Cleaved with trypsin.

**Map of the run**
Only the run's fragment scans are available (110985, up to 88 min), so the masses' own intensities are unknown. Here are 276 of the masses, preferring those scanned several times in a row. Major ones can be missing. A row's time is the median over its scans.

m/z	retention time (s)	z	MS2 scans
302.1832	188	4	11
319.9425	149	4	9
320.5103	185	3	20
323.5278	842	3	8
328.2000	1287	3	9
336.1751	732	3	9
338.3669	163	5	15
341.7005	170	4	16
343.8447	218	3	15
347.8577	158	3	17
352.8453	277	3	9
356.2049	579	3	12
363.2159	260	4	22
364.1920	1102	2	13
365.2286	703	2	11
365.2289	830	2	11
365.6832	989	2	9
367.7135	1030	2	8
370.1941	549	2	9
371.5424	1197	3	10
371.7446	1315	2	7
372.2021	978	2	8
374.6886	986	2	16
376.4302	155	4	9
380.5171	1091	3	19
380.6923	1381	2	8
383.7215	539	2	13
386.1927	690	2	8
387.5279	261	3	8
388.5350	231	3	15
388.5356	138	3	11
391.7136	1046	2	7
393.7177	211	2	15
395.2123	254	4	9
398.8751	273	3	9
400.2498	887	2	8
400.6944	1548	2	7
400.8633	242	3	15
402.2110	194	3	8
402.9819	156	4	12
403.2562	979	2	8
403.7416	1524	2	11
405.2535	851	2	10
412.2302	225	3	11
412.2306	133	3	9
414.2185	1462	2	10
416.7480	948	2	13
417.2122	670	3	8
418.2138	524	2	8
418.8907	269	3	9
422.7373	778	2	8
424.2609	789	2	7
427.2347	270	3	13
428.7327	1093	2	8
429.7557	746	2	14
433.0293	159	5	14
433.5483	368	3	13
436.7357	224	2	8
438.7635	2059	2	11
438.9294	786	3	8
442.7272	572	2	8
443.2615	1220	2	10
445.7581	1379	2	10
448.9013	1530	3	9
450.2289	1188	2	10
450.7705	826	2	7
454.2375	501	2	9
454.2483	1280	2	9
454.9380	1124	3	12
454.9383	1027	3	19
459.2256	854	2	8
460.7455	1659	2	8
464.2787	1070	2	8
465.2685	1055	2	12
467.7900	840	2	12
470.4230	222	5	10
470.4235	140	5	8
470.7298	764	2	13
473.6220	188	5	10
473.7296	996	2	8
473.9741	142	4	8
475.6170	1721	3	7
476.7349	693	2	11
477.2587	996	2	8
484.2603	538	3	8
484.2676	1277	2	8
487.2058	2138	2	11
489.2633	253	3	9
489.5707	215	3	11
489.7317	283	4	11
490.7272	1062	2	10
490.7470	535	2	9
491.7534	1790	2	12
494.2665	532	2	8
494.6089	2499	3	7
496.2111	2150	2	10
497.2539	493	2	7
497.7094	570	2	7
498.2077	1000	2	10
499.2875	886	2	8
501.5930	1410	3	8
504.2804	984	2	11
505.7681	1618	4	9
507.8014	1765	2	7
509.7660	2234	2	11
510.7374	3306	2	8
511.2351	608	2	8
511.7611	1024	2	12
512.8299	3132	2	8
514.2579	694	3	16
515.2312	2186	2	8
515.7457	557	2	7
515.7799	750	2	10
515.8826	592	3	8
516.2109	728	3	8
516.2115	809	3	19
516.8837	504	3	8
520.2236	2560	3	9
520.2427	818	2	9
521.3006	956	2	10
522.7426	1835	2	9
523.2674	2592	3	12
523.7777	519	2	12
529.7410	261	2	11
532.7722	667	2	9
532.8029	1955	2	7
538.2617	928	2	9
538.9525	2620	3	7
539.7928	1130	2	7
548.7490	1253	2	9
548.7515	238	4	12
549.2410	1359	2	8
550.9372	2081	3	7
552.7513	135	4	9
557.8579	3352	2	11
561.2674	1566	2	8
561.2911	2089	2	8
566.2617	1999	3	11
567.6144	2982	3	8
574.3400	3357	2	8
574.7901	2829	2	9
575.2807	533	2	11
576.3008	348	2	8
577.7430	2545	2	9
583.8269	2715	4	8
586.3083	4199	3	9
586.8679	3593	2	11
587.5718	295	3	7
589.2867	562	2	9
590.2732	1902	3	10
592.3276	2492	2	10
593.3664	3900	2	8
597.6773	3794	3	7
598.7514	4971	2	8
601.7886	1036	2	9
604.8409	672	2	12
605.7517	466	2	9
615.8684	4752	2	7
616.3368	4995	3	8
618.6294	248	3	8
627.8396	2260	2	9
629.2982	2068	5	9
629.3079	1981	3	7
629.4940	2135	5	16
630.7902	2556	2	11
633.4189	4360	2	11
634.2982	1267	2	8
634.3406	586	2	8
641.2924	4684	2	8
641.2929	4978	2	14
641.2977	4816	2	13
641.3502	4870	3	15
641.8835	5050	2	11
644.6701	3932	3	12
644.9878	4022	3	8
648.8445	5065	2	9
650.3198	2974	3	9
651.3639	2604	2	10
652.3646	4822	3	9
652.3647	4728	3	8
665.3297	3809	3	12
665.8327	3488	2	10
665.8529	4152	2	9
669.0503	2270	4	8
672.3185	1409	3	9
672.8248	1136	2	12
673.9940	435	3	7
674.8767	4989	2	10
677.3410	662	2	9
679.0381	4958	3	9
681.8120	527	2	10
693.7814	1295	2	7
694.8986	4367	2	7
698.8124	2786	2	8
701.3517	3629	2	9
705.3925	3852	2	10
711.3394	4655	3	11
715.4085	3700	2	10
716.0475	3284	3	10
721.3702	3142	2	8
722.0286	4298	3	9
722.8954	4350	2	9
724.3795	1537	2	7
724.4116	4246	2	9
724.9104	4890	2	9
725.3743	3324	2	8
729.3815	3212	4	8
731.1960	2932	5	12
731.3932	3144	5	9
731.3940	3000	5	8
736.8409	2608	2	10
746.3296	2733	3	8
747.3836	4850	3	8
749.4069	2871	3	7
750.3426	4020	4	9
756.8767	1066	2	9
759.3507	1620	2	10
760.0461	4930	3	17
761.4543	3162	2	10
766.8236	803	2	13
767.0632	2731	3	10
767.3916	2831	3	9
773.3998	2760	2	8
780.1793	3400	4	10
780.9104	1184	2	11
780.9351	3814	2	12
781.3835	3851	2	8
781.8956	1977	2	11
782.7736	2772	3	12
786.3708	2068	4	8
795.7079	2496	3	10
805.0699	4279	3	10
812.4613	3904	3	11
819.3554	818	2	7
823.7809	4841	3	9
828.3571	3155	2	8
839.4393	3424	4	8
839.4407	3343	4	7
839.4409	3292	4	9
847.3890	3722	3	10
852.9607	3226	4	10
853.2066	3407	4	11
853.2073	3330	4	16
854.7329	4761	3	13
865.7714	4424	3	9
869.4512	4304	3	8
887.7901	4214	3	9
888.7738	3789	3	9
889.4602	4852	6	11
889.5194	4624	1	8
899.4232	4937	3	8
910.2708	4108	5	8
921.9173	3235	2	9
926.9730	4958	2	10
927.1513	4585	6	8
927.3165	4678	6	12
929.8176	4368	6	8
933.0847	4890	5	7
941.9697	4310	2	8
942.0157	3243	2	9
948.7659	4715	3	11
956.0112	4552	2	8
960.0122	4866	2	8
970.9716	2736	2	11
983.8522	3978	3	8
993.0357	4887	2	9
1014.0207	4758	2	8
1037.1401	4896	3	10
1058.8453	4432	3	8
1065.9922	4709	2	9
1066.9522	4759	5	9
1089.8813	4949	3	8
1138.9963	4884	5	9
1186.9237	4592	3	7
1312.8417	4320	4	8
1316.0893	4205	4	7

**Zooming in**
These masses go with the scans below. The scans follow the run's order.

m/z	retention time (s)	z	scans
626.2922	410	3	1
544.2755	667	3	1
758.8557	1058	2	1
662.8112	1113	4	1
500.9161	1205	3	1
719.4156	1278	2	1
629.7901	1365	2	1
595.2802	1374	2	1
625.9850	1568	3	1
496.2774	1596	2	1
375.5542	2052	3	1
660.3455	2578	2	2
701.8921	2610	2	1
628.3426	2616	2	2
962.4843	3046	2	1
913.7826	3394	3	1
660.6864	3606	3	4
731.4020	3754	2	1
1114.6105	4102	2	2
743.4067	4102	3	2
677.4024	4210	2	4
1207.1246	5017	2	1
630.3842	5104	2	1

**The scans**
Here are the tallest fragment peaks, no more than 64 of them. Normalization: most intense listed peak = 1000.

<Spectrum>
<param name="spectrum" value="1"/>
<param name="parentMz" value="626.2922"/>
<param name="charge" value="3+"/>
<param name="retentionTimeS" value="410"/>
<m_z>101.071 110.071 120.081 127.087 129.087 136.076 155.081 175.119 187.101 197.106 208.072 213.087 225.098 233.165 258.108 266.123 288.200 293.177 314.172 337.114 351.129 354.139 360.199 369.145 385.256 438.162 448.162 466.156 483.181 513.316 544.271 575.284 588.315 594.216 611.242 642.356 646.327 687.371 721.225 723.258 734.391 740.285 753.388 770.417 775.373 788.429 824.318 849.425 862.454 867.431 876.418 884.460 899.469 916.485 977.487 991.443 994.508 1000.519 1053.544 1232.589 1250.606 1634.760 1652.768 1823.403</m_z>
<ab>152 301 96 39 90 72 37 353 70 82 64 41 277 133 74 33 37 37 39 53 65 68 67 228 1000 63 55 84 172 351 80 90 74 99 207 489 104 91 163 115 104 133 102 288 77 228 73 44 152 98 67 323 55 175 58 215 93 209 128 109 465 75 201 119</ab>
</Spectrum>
Best hit: SHGSYEYHQTVLDNAR [99%]
Fragment ions: Imm-Q at 101.071, Imm-H at 110.071, Imm-Y at 136.076, y1 at 175.119, a2 at 197.106, b2 at 225.098, y3 at 360.199, y5 at 588.315, y7-H2O at 770.417, y7 at 788.429, b7 at 824.318, y8 at 916.485, y9 at 1053.544, y14-H2O at 1634.760, y14 at 1652.768

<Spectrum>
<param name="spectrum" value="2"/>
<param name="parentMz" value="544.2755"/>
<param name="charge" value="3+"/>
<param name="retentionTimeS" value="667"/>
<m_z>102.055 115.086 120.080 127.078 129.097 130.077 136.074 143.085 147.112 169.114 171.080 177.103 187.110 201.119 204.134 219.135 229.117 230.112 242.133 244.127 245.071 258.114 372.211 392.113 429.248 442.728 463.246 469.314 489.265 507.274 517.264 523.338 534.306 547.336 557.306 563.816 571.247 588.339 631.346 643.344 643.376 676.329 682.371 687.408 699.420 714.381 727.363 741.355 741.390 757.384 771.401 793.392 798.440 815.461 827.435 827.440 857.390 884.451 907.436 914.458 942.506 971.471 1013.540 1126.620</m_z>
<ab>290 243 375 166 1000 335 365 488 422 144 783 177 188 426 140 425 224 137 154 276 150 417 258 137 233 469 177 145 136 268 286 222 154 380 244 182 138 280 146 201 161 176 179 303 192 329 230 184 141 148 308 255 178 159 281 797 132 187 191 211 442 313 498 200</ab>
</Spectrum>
Best hit: LDEM(ox)LADQGRPLEK [90%]
Fragment ions: Imm-E at 102.055, y1 at 147.112, a2 at 201.119, b2 at 229.117, y3-NH3 at 372.211, y8-NH3++ at 463.246, y9++ at 507.274, y10++ at 563.816, y6 at 699.420, y8 at 942.506, y9 at 1013.540, y10 at 1126.620

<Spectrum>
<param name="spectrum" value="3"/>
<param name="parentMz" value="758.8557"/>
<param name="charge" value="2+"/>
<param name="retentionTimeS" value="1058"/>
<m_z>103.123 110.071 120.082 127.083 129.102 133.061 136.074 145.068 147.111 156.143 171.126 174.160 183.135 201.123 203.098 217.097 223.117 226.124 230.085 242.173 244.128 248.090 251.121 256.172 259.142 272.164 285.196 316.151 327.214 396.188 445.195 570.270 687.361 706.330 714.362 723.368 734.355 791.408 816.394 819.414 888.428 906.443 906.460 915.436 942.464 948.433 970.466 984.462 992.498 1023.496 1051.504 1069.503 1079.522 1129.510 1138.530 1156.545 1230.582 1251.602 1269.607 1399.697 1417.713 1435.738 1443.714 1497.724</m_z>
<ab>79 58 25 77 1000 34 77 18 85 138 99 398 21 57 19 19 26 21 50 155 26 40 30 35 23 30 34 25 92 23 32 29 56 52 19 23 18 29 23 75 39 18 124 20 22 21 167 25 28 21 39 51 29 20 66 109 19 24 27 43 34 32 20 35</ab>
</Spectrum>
Best hit: GPSQAQHISYSLDGG [99%]
Fragment ions: Imm-H at 110.071, y2 at 133.061, Imm-Y at 136.074, y3 at 248.090, b11-NH3++ at 570.270, b7 at 706.330, b8 at 819.414, b9-H2O at 888.428, b9 at 906.443, y9 at 948.433, b10-H2O at 1051.504, b10 at 1069.503, y11-H2O at 1129.510, b11-H2O at 1138.530, b11 at 1156.545, b12-H2O at 1251.602, b12 at 1269.607

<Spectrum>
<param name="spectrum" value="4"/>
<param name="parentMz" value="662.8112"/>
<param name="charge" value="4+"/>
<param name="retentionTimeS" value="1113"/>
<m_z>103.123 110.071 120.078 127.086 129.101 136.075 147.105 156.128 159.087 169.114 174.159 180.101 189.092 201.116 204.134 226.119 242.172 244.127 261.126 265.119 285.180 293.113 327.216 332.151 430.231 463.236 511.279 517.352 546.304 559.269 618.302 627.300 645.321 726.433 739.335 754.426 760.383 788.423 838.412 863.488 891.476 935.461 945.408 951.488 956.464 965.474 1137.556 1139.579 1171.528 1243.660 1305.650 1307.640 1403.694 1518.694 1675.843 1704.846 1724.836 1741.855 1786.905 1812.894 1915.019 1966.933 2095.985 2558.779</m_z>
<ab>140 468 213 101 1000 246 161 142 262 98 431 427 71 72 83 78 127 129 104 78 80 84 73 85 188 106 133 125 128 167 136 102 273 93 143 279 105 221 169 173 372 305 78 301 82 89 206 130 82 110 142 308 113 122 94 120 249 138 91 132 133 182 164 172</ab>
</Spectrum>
Best hit: LM(ox)YEGQWPSHPTAAGAPVGHDPEGK [90%]
Fragment ions: Imm-H at 110.071, y1-H2O at 129.101, Imm-Y at 136.075, y2 at 204.134, internal GAP at 226.119, b2 at 261.126, y4 at 430.231, y12-NH3++ at 559.269, y14-NH3++ at 645.321, y7 at 739.335, y8 at 838.412, y9 at 935.461, y15 at 1403.694, y18 at 1724.836, b19 at 1966.933, y21 at 2095.985
Probably mixed in: STDAYELSVANR (2+), giving y5 at 546.304, y7 at 788.423, y8 at 951.488, y10 at 1137.556

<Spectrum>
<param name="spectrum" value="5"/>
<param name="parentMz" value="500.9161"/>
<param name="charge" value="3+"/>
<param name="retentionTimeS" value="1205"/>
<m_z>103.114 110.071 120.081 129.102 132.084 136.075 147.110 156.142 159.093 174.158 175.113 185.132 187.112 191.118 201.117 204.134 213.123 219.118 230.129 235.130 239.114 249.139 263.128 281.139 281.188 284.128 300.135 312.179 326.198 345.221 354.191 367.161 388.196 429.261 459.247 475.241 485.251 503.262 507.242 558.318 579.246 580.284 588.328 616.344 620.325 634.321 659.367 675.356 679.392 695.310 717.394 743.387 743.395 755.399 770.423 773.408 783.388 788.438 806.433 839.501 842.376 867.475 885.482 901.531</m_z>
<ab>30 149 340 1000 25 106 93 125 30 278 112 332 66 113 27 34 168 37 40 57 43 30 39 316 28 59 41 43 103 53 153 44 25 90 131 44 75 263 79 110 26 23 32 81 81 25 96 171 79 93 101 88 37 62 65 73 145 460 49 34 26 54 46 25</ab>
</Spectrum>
Best hit: HTLGNGDFTVFHR [90%]
Fragment ions: Imm-H at 110.071, Imm-F at 120.081, y3++ at 230.129, b2 at 239.114, y2 at 312.179, y3 at 459.247, y4 at 558.318, b6 at 580.284, y5 at 659.367, b7 at 695.310, y6 at 806.433, b8 at 842.376

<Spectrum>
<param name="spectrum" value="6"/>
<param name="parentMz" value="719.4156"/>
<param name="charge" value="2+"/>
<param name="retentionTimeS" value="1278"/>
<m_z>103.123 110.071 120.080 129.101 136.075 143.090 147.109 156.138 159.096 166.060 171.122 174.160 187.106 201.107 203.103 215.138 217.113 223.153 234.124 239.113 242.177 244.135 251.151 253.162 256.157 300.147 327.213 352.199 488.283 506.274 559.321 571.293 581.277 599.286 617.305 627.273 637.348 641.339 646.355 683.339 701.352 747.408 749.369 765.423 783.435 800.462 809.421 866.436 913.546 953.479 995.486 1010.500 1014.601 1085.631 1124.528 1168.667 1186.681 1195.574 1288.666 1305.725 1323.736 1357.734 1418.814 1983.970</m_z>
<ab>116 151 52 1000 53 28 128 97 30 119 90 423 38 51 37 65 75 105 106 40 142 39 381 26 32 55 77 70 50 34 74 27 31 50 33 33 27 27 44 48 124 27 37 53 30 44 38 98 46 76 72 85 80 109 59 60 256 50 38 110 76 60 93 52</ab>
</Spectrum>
Best hit: LHTATLQLANNIK picked at isotope +1 [99%]
Fragment ions: Imm-H at 110.071, y1-H2O at 129.101, a2 at 223.153, b2 at 251.151, b3 at 352.199, y4 at 488.283, b5-H2O at 506.274, y5 at 559.321, b12-NH3++ at 637.348, b7-H2O at 747.408, b7 at 765.423, y7-NH3 at 783.435, y7 at 800.462, y8 at 913.546, y9 at 1014.601, y10 at 1085.631, y11-H2O at 1168.667, y11 at 1186.681, y12-H2O at 1305.725, y12 at 1323.736

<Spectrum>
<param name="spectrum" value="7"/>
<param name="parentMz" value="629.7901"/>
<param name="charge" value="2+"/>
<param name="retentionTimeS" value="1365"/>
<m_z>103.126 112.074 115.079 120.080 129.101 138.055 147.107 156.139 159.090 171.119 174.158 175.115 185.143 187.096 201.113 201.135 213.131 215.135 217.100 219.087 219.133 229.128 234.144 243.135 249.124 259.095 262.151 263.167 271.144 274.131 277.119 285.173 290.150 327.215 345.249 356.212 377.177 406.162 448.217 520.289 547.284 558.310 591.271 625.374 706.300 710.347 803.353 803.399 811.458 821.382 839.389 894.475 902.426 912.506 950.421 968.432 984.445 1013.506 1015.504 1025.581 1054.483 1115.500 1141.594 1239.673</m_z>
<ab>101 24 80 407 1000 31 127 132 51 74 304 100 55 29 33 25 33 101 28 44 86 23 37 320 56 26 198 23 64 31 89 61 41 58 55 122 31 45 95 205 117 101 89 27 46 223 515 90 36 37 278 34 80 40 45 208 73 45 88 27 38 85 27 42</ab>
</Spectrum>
Best hit: AAFEEYVADSR picked at isotope +1 [99%]
Fragment ions: Imm-F at 120.080, y2 at 262.151, b3 at 290.150, y3 at 377.177, internal FEE at 406.162, y4 at 448.217, y5 at 547.284, y6 at 710.347, y7-H2O at 821.382, y7 at 839.389, y8-H2O at 950.421, y8 at 968.432, y9 at 1115.500

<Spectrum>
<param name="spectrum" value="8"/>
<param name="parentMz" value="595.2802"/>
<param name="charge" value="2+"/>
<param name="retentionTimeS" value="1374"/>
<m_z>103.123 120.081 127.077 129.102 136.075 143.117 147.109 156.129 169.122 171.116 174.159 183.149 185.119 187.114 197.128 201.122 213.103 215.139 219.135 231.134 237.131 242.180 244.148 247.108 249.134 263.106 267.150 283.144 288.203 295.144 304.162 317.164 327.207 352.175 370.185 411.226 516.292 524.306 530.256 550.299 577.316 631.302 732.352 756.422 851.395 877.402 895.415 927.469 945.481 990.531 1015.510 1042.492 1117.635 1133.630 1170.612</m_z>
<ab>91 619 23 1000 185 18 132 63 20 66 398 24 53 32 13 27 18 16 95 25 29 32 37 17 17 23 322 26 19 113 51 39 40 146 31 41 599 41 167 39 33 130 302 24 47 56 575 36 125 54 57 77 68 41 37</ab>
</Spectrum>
Best hit: FFYTTPEER [99%]
Fragment ions: Imm-F at 120.081, Imm-Y at 136.075, a2 at 267.150, b2 at 295.144, y2 at 304.162, y4 at 530.256, y5 at 631.302, y6 at 732.352, y7-H2O at 877.402, y7 at 895.415, y8 at 1042.492

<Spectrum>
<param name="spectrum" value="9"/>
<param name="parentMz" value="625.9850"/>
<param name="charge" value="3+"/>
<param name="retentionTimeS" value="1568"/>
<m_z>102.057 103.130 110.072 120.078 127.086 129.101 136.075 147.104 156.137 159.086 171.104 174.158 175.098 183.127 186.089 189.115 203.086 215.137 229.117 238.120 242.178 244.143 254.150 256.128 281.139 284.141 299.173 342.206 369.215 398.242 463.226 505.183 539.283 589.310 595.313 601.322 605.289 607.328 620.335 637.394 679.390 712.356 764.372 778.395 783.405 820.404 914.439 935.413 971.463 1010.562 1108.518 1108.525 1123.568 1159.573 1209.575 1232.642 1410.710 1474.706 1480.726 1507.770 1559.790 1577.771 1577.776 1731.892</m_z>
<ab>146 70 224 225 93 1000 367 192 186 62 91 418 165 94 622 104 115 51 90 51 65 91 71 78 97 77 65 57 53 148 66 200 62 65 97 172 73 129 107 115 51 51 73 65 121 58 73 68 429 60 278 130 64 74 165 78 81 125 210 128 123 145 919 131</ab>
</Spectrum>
Best hit: ANLPGTITHGMYSSATVR [99%]
Fragment ions: Imm-H at 110.072, Imm-Y at 136.075, b2 at 186.089, internal PGT-H2O at 238.120, internal PGT at 256.128, b3 at 299.173, internal LPGT at 369.215, y11++ at 605.289, y6 at 620.335, y13++ at 712.356, y7 at 783.405, y8 at 914.439, y9 at 971.463, y10 at 1108.518, y11 at 1209.575, y14 at 1480.726, y15-H2O at 1559.790, y15 at 1577.776

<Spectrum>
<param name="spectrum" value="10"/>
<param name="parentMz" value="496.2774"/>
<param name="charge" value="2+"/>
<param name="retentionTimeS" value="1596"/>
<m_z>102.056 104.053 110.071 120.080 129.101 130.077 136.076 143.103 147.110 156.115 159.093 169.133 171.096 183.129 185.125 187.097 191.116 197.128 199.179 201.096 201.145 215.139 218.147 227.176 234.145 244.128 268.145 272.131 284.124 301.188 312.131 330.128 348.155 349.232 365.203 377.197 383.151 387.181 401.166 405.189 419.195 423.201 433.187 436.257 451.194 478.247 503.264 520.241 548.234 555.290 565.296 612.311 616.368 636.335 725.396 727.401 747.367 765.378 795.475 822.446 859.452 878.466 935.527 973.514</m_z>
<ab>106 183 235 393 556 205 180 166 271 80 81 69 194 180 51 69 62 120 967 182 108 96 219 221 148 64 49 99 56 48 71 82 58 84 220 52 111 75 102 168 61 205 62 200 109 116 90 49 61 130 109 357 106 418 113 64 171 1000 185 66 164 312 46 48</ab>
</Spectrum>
Best hit: LLEAEAFAK [99%]
Fragment ions: Imm-E at 102.056, Imm-F at 120.080, y1-H2O at 129.101, y1 at 147.110, a2 at 199.179, y2 at 218.147, b2 at 227.176, internal EAE at 330.128, internal EAF at 348.155, internal EAEA at 401.166, internal AEAF at 419.195, y4 at 436.257, y5 at 565.296, y6 at 636.335, y7-H2O at 747.367, y7 at 765.378, y8 at 878.466

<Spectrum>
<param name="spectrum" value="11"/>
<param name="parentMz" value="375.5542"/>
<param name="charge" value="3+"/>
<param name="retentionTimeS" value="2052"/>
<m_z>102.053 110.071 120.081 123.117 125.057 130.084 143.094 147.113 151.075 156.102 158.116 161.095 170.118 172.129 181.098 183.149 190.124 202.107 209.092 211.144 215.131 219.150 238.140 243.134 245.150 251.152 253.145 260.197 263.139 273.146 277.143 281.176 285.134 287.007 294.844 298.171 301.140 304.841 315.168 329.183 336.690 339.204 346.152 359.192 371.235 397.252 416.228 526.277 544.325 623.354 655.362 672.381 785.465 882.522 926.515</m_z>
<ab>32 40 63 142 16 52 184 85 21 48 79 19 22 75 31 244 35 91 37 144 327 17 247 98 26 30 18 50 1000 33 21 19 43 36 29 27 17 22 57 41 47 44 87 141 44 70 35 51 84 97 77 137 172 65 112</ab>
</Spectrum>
Best hit: IEPLQFHLK [99%]
Fragment ions: Imm-H at 110.071, Imm-F at 120.081, y1-NH3 at 130.084, y1 at 147.113, b2 at 243.134, y2 at 260.197, y7+++ at 294.844, y5++ at 336.690, internal PLQ at 339.204, y3 at 397.252, internal LQFH at 526.277, y4 at 544.325, y5-NH3 at 655.362, y5 at 672.381, y6 at 785.465, y7 at 882.522

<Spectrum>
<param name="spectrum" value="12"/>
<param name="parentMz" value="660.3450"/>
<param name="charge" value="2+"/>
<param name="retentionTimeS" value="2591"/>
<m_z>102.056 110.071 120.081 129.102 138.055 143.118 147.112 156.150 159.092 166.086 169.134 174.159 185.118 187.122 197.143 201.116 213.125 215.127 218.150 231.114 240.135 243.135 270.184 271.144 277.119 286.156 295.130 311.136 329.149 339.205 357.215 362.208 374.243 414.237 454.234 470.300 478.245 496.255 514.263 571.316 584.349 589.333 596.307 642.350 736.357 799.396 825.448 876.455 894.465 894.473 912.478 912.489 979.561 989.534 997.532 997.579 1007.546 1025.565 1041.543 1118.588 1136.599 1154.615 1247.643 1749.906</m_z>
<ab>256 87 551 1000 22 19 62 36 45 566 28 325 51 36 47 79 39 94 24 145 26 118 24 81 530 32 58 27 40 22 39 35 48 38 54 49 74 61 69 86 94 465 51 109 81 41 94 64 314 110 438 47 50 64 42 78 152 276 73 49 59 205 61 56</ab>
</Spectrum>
Best hit: IKLDNPSGSLEF [98%]
Fragment ions: Imm-E at 102.056, Imm-F at 120.081, y1 at 166.086, internal LE at 243.135, y2-H2O at 277.119, y2 at 295.130, internal PSGS at 329.149, internal KLD at 357.215, b4 at 470.300, b5 at 584.349, y7 at 736.357, b8 at 825.448, b9-H2O at 894.465, b9 at 912.478, b10-H2O at 1007.546, b10 at 1025.565, b11-H2O at 1136.599, b11 at 1154.615

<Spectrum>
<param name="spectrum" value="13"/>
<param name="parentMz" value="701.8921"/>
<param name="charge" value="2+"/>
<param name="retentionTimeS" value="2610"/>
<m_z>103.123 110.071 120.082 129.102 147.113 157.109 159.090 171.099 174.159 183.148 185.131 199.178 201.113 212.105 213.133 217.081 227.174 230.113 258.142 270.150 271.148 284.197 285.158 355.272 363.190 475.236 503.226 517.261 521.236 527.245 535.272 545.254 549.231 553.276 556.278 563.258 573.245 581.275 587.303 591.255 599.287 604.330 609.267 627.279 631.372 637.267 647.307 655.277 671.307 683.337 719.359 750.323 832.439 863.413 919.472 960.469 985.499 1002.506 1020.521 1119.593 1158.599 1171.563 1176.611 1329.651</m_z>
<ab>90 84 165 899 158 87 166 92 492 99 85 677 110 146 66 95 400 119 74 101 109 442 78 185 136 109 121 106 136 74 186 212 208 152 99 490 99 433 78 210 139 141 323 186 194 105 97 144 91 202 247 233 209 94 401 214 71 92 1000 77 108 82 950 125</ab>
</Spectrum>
Best hit: LLGVTSIDQLSEK [99%]
Fragment ions: y1-H2O at 129.102, y1 at 147.113, a2 at 199.178, b2 at 227.174, y2-H2O at 258.142, b3 at 284.197, y3 at 363.190, y5-NH3 at 587.303, y5 at 604.330, y6 at 719.359, y7 at 832.439, y8 at 919.472, y9-H2O at 1002.506, y9 at 1020.521, y10 at 1119.593, y11-H2O at 1158.599, y11 at 1176.611

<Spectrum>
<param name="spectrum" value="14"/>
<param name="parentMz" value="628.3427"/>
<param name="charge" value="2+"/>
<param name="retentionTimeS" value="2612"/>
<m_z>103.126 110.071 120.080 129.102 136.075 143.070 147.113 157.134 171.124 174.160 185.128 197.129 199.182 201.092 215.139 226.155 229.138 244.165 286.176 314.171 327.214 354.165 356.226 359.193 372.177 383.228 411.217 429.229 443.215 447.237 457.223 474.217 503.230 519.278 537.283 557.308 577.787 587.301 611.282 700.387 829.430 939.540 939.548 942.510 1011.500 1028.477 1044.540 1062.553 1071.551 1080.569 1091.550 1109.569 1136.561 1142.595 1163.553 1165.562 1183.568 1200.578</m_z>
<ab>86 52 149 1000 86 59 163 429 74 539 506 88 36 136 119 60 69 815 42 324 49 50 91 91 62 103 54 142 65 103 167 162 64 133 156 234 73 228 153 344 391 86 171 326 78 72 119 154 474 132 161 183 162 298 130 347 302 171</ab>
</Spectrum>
Best hit: IAELELLDDPK [99%]
Fragment ions: y1-H2O at 129.102, y1 at 147.113, a2 at 157.134, b2 at 185.128, y2-H2O at 226.155, y2 at 244.165, a3 at 286.176, b3 at 314.171, internal ELE-H2O at 354.165, y3 at 359.193, internal ELE at 372.177, internal AELE at 443.215, y4 at 474.217, y5 at 587.301, y6 at 700.387, y7 at 829.430, y8 at 942.510, y9 at 1071.551, b10-H2O at 1091.550, b10 at 1109.569, y10 at 1142.595

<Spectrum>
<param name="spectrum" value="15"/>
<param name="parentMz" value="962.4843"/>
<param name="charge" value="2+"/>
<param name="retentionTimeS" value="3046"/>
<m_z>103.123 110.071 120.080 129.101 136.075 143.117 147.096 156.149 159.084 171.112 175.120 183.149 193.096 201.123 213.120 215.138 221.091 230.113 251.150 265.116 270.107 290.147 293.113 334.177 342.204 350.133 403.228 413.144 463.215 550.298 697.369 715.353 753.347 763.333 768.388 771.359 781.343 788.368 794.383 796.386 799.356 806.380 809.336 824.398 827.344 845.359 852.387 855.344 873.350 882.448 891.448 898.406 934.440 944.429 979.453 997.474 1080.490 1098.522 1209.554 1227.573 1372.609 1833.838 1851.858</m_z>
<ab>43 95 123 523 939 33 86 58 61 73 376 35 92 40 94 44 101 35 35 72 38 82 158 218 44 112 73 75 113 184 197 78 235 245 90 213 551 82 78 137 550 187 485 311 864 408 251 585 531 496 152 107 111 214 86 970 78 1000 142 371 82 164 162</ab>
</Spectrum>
Best hit: not identified

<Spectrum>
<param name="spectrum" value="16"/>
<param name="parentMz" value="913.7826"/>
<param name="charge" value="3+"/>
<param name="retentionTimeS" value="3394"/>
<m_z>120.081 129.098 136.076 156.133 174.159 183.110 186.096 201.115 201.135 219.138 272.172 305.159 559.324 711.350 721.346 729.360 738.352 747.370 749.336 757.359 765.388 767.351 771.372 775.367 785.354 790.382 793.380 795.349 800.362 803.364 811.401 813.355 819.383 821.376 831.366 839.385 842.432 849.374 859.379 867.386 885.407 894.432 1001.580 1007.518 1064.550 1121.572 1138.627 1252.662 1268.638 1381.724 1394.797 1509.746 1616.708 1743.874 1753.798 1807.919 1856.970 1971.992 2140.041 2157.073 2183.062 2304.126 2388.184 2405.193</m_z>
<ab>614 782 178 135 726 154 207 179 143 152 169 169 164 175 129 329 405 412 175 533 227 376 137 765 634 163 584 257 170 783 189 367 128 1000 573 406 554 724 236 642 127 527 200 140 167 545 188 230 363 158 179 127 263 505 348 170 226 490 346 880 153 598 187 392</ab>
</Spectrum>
Best hit: KAEVESDLNNAADLFGGLGVAEEHPR picked at isotope +1 [90%]
Fragment ions: Imm-F at 120.081, b2-NH3 at 183.110, y2 at 272.172, y6 at 738.352, y16-NH3++ at 811.401, y9 at 1007.518, y10 at 1064.550, y11 at 1121.572, y12 at 1268.638, y13 at 1381.724, b22-H2O at 2183.062

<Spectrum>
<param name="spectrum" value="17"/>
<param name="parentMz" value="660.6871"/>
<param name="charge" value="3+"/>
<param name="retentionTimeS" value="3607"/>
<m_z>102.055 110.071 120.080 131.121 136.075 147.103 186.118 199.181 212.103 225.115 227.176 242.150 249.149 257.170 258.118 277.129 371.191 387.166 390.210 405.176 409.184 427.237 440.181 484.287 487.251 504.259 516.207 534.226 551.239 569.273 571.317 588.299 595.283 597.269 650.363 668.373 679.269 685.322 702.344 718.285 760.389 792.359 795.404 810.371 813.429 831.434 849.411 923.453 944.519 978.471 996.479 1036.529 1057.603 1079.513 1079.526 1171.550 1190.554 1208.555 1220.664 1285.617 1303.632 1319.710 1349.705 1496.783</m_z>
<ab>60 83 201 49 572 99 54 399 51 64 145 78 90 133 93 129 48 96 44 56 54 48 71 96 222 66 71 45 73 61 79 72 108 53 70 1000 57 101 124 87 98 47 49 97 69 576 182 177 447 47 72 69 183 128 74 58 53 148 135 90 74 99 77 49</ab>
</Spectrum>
Best hit: LLEQFEYILYPSHSIK [99%]
Fragment ions: Imm-E at 102.055, Imm-H at 110.071, Imm-F at 120.080, Imm-Y at 136.075, a2 at 199.181, b2 at 227.176, internal LEQ at 371.191, internal EQF-H2O at 387.166, internal EQF at 405.176, internal PSHS at 409.184, internal FEY at 440.181, y4 at 484.287, y5 at 571.317, y6-H2O at 650.363, y6 at 668.373, b6 at 760.389, y7-H2O at 813.429, y7 at 831.434, b7 at 923.453, y8 at 944.519, b8 at 1036.529, y9 at 1057.603, y10 at 1220.664, y11 at 1349.705, b12 at 1496.783

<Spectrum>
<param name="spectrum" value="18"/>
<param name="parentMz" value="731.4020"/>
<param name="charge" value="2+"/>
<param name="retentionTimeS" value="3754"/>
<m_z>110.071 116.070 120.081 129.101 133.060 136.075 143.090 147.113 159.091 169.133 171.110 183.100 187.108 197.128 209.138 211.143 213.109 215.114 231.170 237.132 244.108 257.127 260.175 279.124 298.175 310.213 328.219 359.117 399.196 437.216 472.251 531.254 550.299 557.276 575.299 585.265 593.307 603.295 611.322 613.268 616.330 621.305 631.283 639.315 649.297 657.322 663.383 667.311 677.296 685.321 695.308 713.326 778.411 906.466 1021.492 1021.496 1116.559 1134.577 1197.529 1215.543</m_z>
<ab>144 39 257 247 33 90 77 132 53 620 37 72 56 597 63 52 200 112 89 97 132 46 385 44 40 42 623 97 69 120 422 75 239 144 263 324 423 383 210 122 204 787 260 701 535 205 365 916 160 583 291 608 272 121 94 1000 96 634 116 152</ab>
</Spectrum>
Best hit: HVAELLDQDLPVL [99%]
Fragment ions: Imm-H at 110.071, a2 at 209.138, y2 at 231.170, b2 at 237.132, y3-H2O at 310.213, y3 at 328.219, b4 at 437.216, b5 at 550.299, b11++ at 616.330, b6 at 663.383, b7 at 778.411, b8 at 906.466, b9 at 1021.496, b10-H2O at 1116.559, b10 at 1134.577

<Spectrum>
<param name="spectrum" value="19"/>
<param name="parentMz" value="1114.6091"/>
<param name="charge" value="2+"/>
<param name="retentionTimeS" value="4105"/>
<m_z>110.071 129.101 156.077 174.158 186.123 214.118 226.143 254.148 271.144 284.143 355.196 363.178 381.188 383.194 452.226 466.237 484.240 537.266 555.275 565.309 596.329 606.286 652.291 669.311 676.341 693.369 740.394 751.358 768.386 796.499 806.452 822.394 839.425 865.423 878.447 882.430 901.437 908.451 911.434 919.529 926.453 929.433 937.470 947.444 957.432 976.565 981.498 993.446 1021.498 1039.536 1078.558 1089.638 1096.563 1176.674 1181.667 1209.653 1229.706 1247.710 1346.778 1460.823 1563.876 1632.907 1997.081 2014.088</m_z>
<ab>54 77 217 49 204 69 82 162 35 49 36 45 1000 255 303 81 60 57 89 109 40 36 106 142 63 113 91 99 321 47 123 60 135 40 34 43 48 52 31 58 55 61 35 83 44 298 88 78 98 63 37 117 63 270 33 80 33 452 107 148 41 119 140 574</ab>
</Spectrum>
Best hit: NVPGVETANVASLGLLQLAPGAH [99%]
Fragment ions: Imm-H at 110.071, y1 at 156.077, a2 at 186.123, b2 at 214.118, internal VPG at 254.148, y4-H2O at 363.178, y4 at 381.188, internal PGVE at 383.194, y5 at 452.226, internal PGVET at 484.240, internal PGVETA at 555.275, y6 at 565.309, y7-NH3 at 676.341, y7 at 693.369, a8 at 740.394, b8-NH3 at 751.358, b8 at 768.386, y8 at 806.452, b9 at 882.430, y9 at 919.529, y10 at 976.565, b10 at 981.498, y11 at 1089.638, y12 at 1176.674, y13-H2O at 1229.706, y13 at 1247.710, y14 at 1346.778, y15 at 1460.823, y17 at 1632.907, y21-H2O at 1997.081

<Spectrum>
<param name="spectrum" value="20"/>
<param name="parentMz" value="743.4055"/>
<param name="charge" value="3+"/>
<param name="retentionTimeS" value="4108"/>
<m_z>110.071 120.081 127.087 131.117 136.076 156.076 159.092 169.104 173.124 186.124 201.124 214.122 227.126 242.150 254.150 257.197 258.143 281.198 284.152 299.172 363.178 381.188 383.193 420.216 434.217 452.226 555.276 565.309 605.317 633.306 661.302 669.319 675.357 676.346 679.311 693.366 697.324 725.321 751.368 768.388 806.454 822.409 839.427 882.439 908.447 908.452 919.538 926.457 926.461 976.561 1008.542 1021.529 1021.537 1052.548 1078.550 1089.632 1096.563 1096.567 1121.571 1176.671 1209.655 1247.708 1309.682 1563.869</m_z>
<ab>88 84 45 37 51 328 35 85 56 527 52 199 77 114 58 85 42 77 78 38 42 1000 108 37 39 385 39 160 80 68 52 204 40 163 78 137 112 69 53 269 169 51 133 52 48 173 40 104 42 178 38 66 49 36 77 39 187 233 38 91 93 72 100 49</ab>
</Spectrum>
The same neutral mass as scan 19, at another charge and at about the same time. Shared peaks include that scan's y6, y7, y8, y9, y10, y11, y12 and y13.
Best hit: NVPGVETANVASLGLLQLAPGAH [99%]
Fragment ions: Imm-H at 110.071, y1 at 156.076, a2 at 186.124, internal SL at 201.124, b2 at 214.122, internal LQ at 242.150, internal VPG at 254.150, internal VAS at 258.143, y4-H2O at 363.178, y4 at 381.188, internal PGVE at 383.193, y5 at 452.226, internal PGVETA at 555.276, y6 at 565.309, y7-NH3 at 676.346, y7 at 693.366, b8-NH3 at 751.368, b8 at 768.388, y8 at 806.454, b9 at 882.439, y9 at 919.538, y10 at 976.561, b11 at 1052.548, y11 at 1089.632, b12-H2O at 1121.571, y12 at 1176.671, y13 at 1247.708, b14 at 1309.682

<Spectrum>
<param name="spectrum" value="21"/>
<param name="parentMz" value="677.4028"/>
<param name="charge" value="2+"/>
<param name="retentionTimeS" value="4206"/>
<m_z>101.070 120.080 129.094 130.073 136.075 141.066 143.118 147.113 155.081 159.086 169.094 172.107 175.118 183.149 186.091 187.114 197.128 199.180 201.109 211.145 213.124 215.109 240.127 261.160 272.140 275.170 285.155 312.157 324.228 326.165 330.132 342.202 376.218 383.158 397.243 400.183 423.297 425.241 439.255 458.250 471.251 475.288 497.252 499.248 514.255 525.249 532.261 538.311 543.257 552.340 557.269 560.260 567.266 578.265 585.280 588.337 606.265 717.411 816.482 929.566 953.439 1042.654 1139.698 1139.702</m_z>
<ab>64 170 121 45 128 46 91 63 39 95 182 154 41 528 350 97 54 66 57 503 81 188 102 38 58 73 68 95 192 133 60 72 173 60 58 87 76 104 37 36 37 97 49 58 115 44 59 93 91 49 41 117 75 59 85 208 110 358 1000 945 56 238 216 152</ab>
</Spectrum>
Best hit: unidentified

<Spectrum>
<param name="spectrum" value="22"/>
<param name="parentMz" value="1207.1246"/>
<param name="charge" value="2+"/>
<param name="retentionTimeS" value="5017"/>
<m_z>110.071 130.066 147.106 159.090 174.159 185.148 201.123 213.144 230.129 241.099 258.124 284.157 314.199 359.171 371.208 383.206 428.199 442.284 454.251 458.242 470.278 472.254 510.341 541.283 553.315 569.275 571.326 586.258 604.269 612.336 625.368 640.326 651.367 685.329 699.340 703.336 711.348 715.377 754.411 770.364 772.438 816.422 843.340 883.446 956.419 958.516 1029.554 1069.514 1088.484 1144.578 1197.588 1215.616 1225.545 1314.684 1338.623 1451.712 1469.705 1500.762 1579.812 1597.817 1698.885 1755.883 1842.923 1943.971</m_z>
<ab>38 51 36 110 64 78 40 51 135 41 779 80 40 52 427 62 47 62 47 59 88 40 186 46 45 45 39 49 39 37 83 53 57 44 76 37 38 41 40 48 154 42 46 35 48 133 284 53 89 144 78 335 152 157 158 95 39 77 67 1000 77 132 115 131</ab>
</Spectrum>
Best hit: WAIVTSGTPWVADAWFDHILK [99%]
Fragment ions: Imm-H at 110.071, Imm-W at 159.090, internal VT at 201.123, a2 at 230.129, b2 at 258.124, b3 at 371.208, internal PWV at 383.206, a4 at 442.284, b4 at 470.278, y4 at 510.341, b5-H2O at 553.315, internal PWVAD at 569.275, b5 at 571.326, y5 at 625.368, b7 at 715.377, y6 at 772.438, b8 at 816.422, y7 at 958.516, y8 at 1029.554, y9 at 1144.578, y10 at 1215.616, y11 at 1314.684, y12 at 1500.762, y13-H2O at 1579.812, y13 at 1597.817, y15 at 1755.883, y16 at 1842.923, y17 at 1943.971

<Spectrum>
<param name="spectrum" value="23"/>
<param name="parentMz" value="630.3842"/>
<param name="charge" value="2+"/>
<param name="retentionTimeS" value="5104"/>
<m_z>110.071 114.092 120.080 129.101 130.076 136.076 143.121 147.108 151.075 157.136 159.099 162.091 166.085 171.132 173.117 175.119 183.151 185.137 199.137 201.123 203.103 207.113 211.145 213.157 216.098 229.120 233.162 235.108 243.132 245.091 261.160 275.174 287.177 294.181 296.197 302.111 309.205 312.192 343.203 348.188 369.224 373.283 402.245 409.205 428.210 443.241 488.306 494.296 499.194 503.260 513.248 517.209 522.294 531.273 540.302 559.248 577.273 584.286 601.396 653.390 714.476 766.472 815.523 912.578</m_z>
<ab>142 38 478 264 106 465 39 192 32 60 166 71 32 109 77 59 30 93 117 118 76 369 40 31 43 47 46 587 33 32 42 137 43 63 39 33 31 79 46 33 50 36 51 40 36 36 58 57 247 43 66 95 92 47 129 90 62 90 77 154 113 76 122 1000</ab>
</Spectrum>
Best hit: YALPTLLDLLK [99%]
Fragment ions: y1-H2O at 129.101, Imm-Y at 136.076, a2 at 207.113, b2 at 235.108, internal LPT-H2O at 294.181, internal LPT at 312.192, b3 at 348.188, y3 at 373.283, y4 at 488.306, internal PTLLD at 540.302, y5 at 601.396, internal PTLLDL at 653.390, y6 at 714.476, y7 at 815.523, y8 at 912.578

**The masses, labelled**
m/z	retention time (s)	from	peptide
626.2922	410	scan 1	SHGSYEYHQTVLDNAR
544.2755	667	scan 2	LDEM(ox)LADQGRPLEK
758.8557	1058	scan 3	GPSQAQHISYSLDGG
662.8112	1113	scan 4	LM(ox)YEGQWPSHPTAAGAPVGHDPEGK
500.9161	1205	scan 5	HTLGNGDFTVFHR
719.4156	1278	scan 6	LHTATLQLANNIK picked at isotope +1
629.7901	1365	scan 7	AAFEEYVADSR picked at isotope +1
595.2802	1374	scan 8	FFYTTPEER
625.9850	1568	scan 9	ANLPGTITHGMYSSATVR
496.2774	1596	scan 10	LLEAEAFAK
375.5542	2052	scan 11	IEPLQFHLK
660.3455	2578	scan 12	IKLDNPSGSLEF
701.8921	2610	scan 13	LLGVTSIDQLSEK
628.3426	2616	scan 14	IAELELLDDPK
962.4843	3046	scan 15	no label
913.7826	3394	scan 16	KAEVESDLNNAADLFGGLGVAEEHPR picked at isotope +1
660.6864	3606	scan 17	LLEQFEYILYPSHSIK
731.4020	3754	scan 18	HVAELLDQDLPVL
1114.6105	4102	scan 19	NVPGVETANVASLGLLQLAPGAH
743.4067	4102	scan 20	NVPGVETANVASLGLLQLAPGAH
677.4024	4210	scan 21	no label
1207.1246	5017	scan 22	WAIVTSGTPWVADAWFDHILK
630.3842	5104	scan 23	YALPTLLDLLK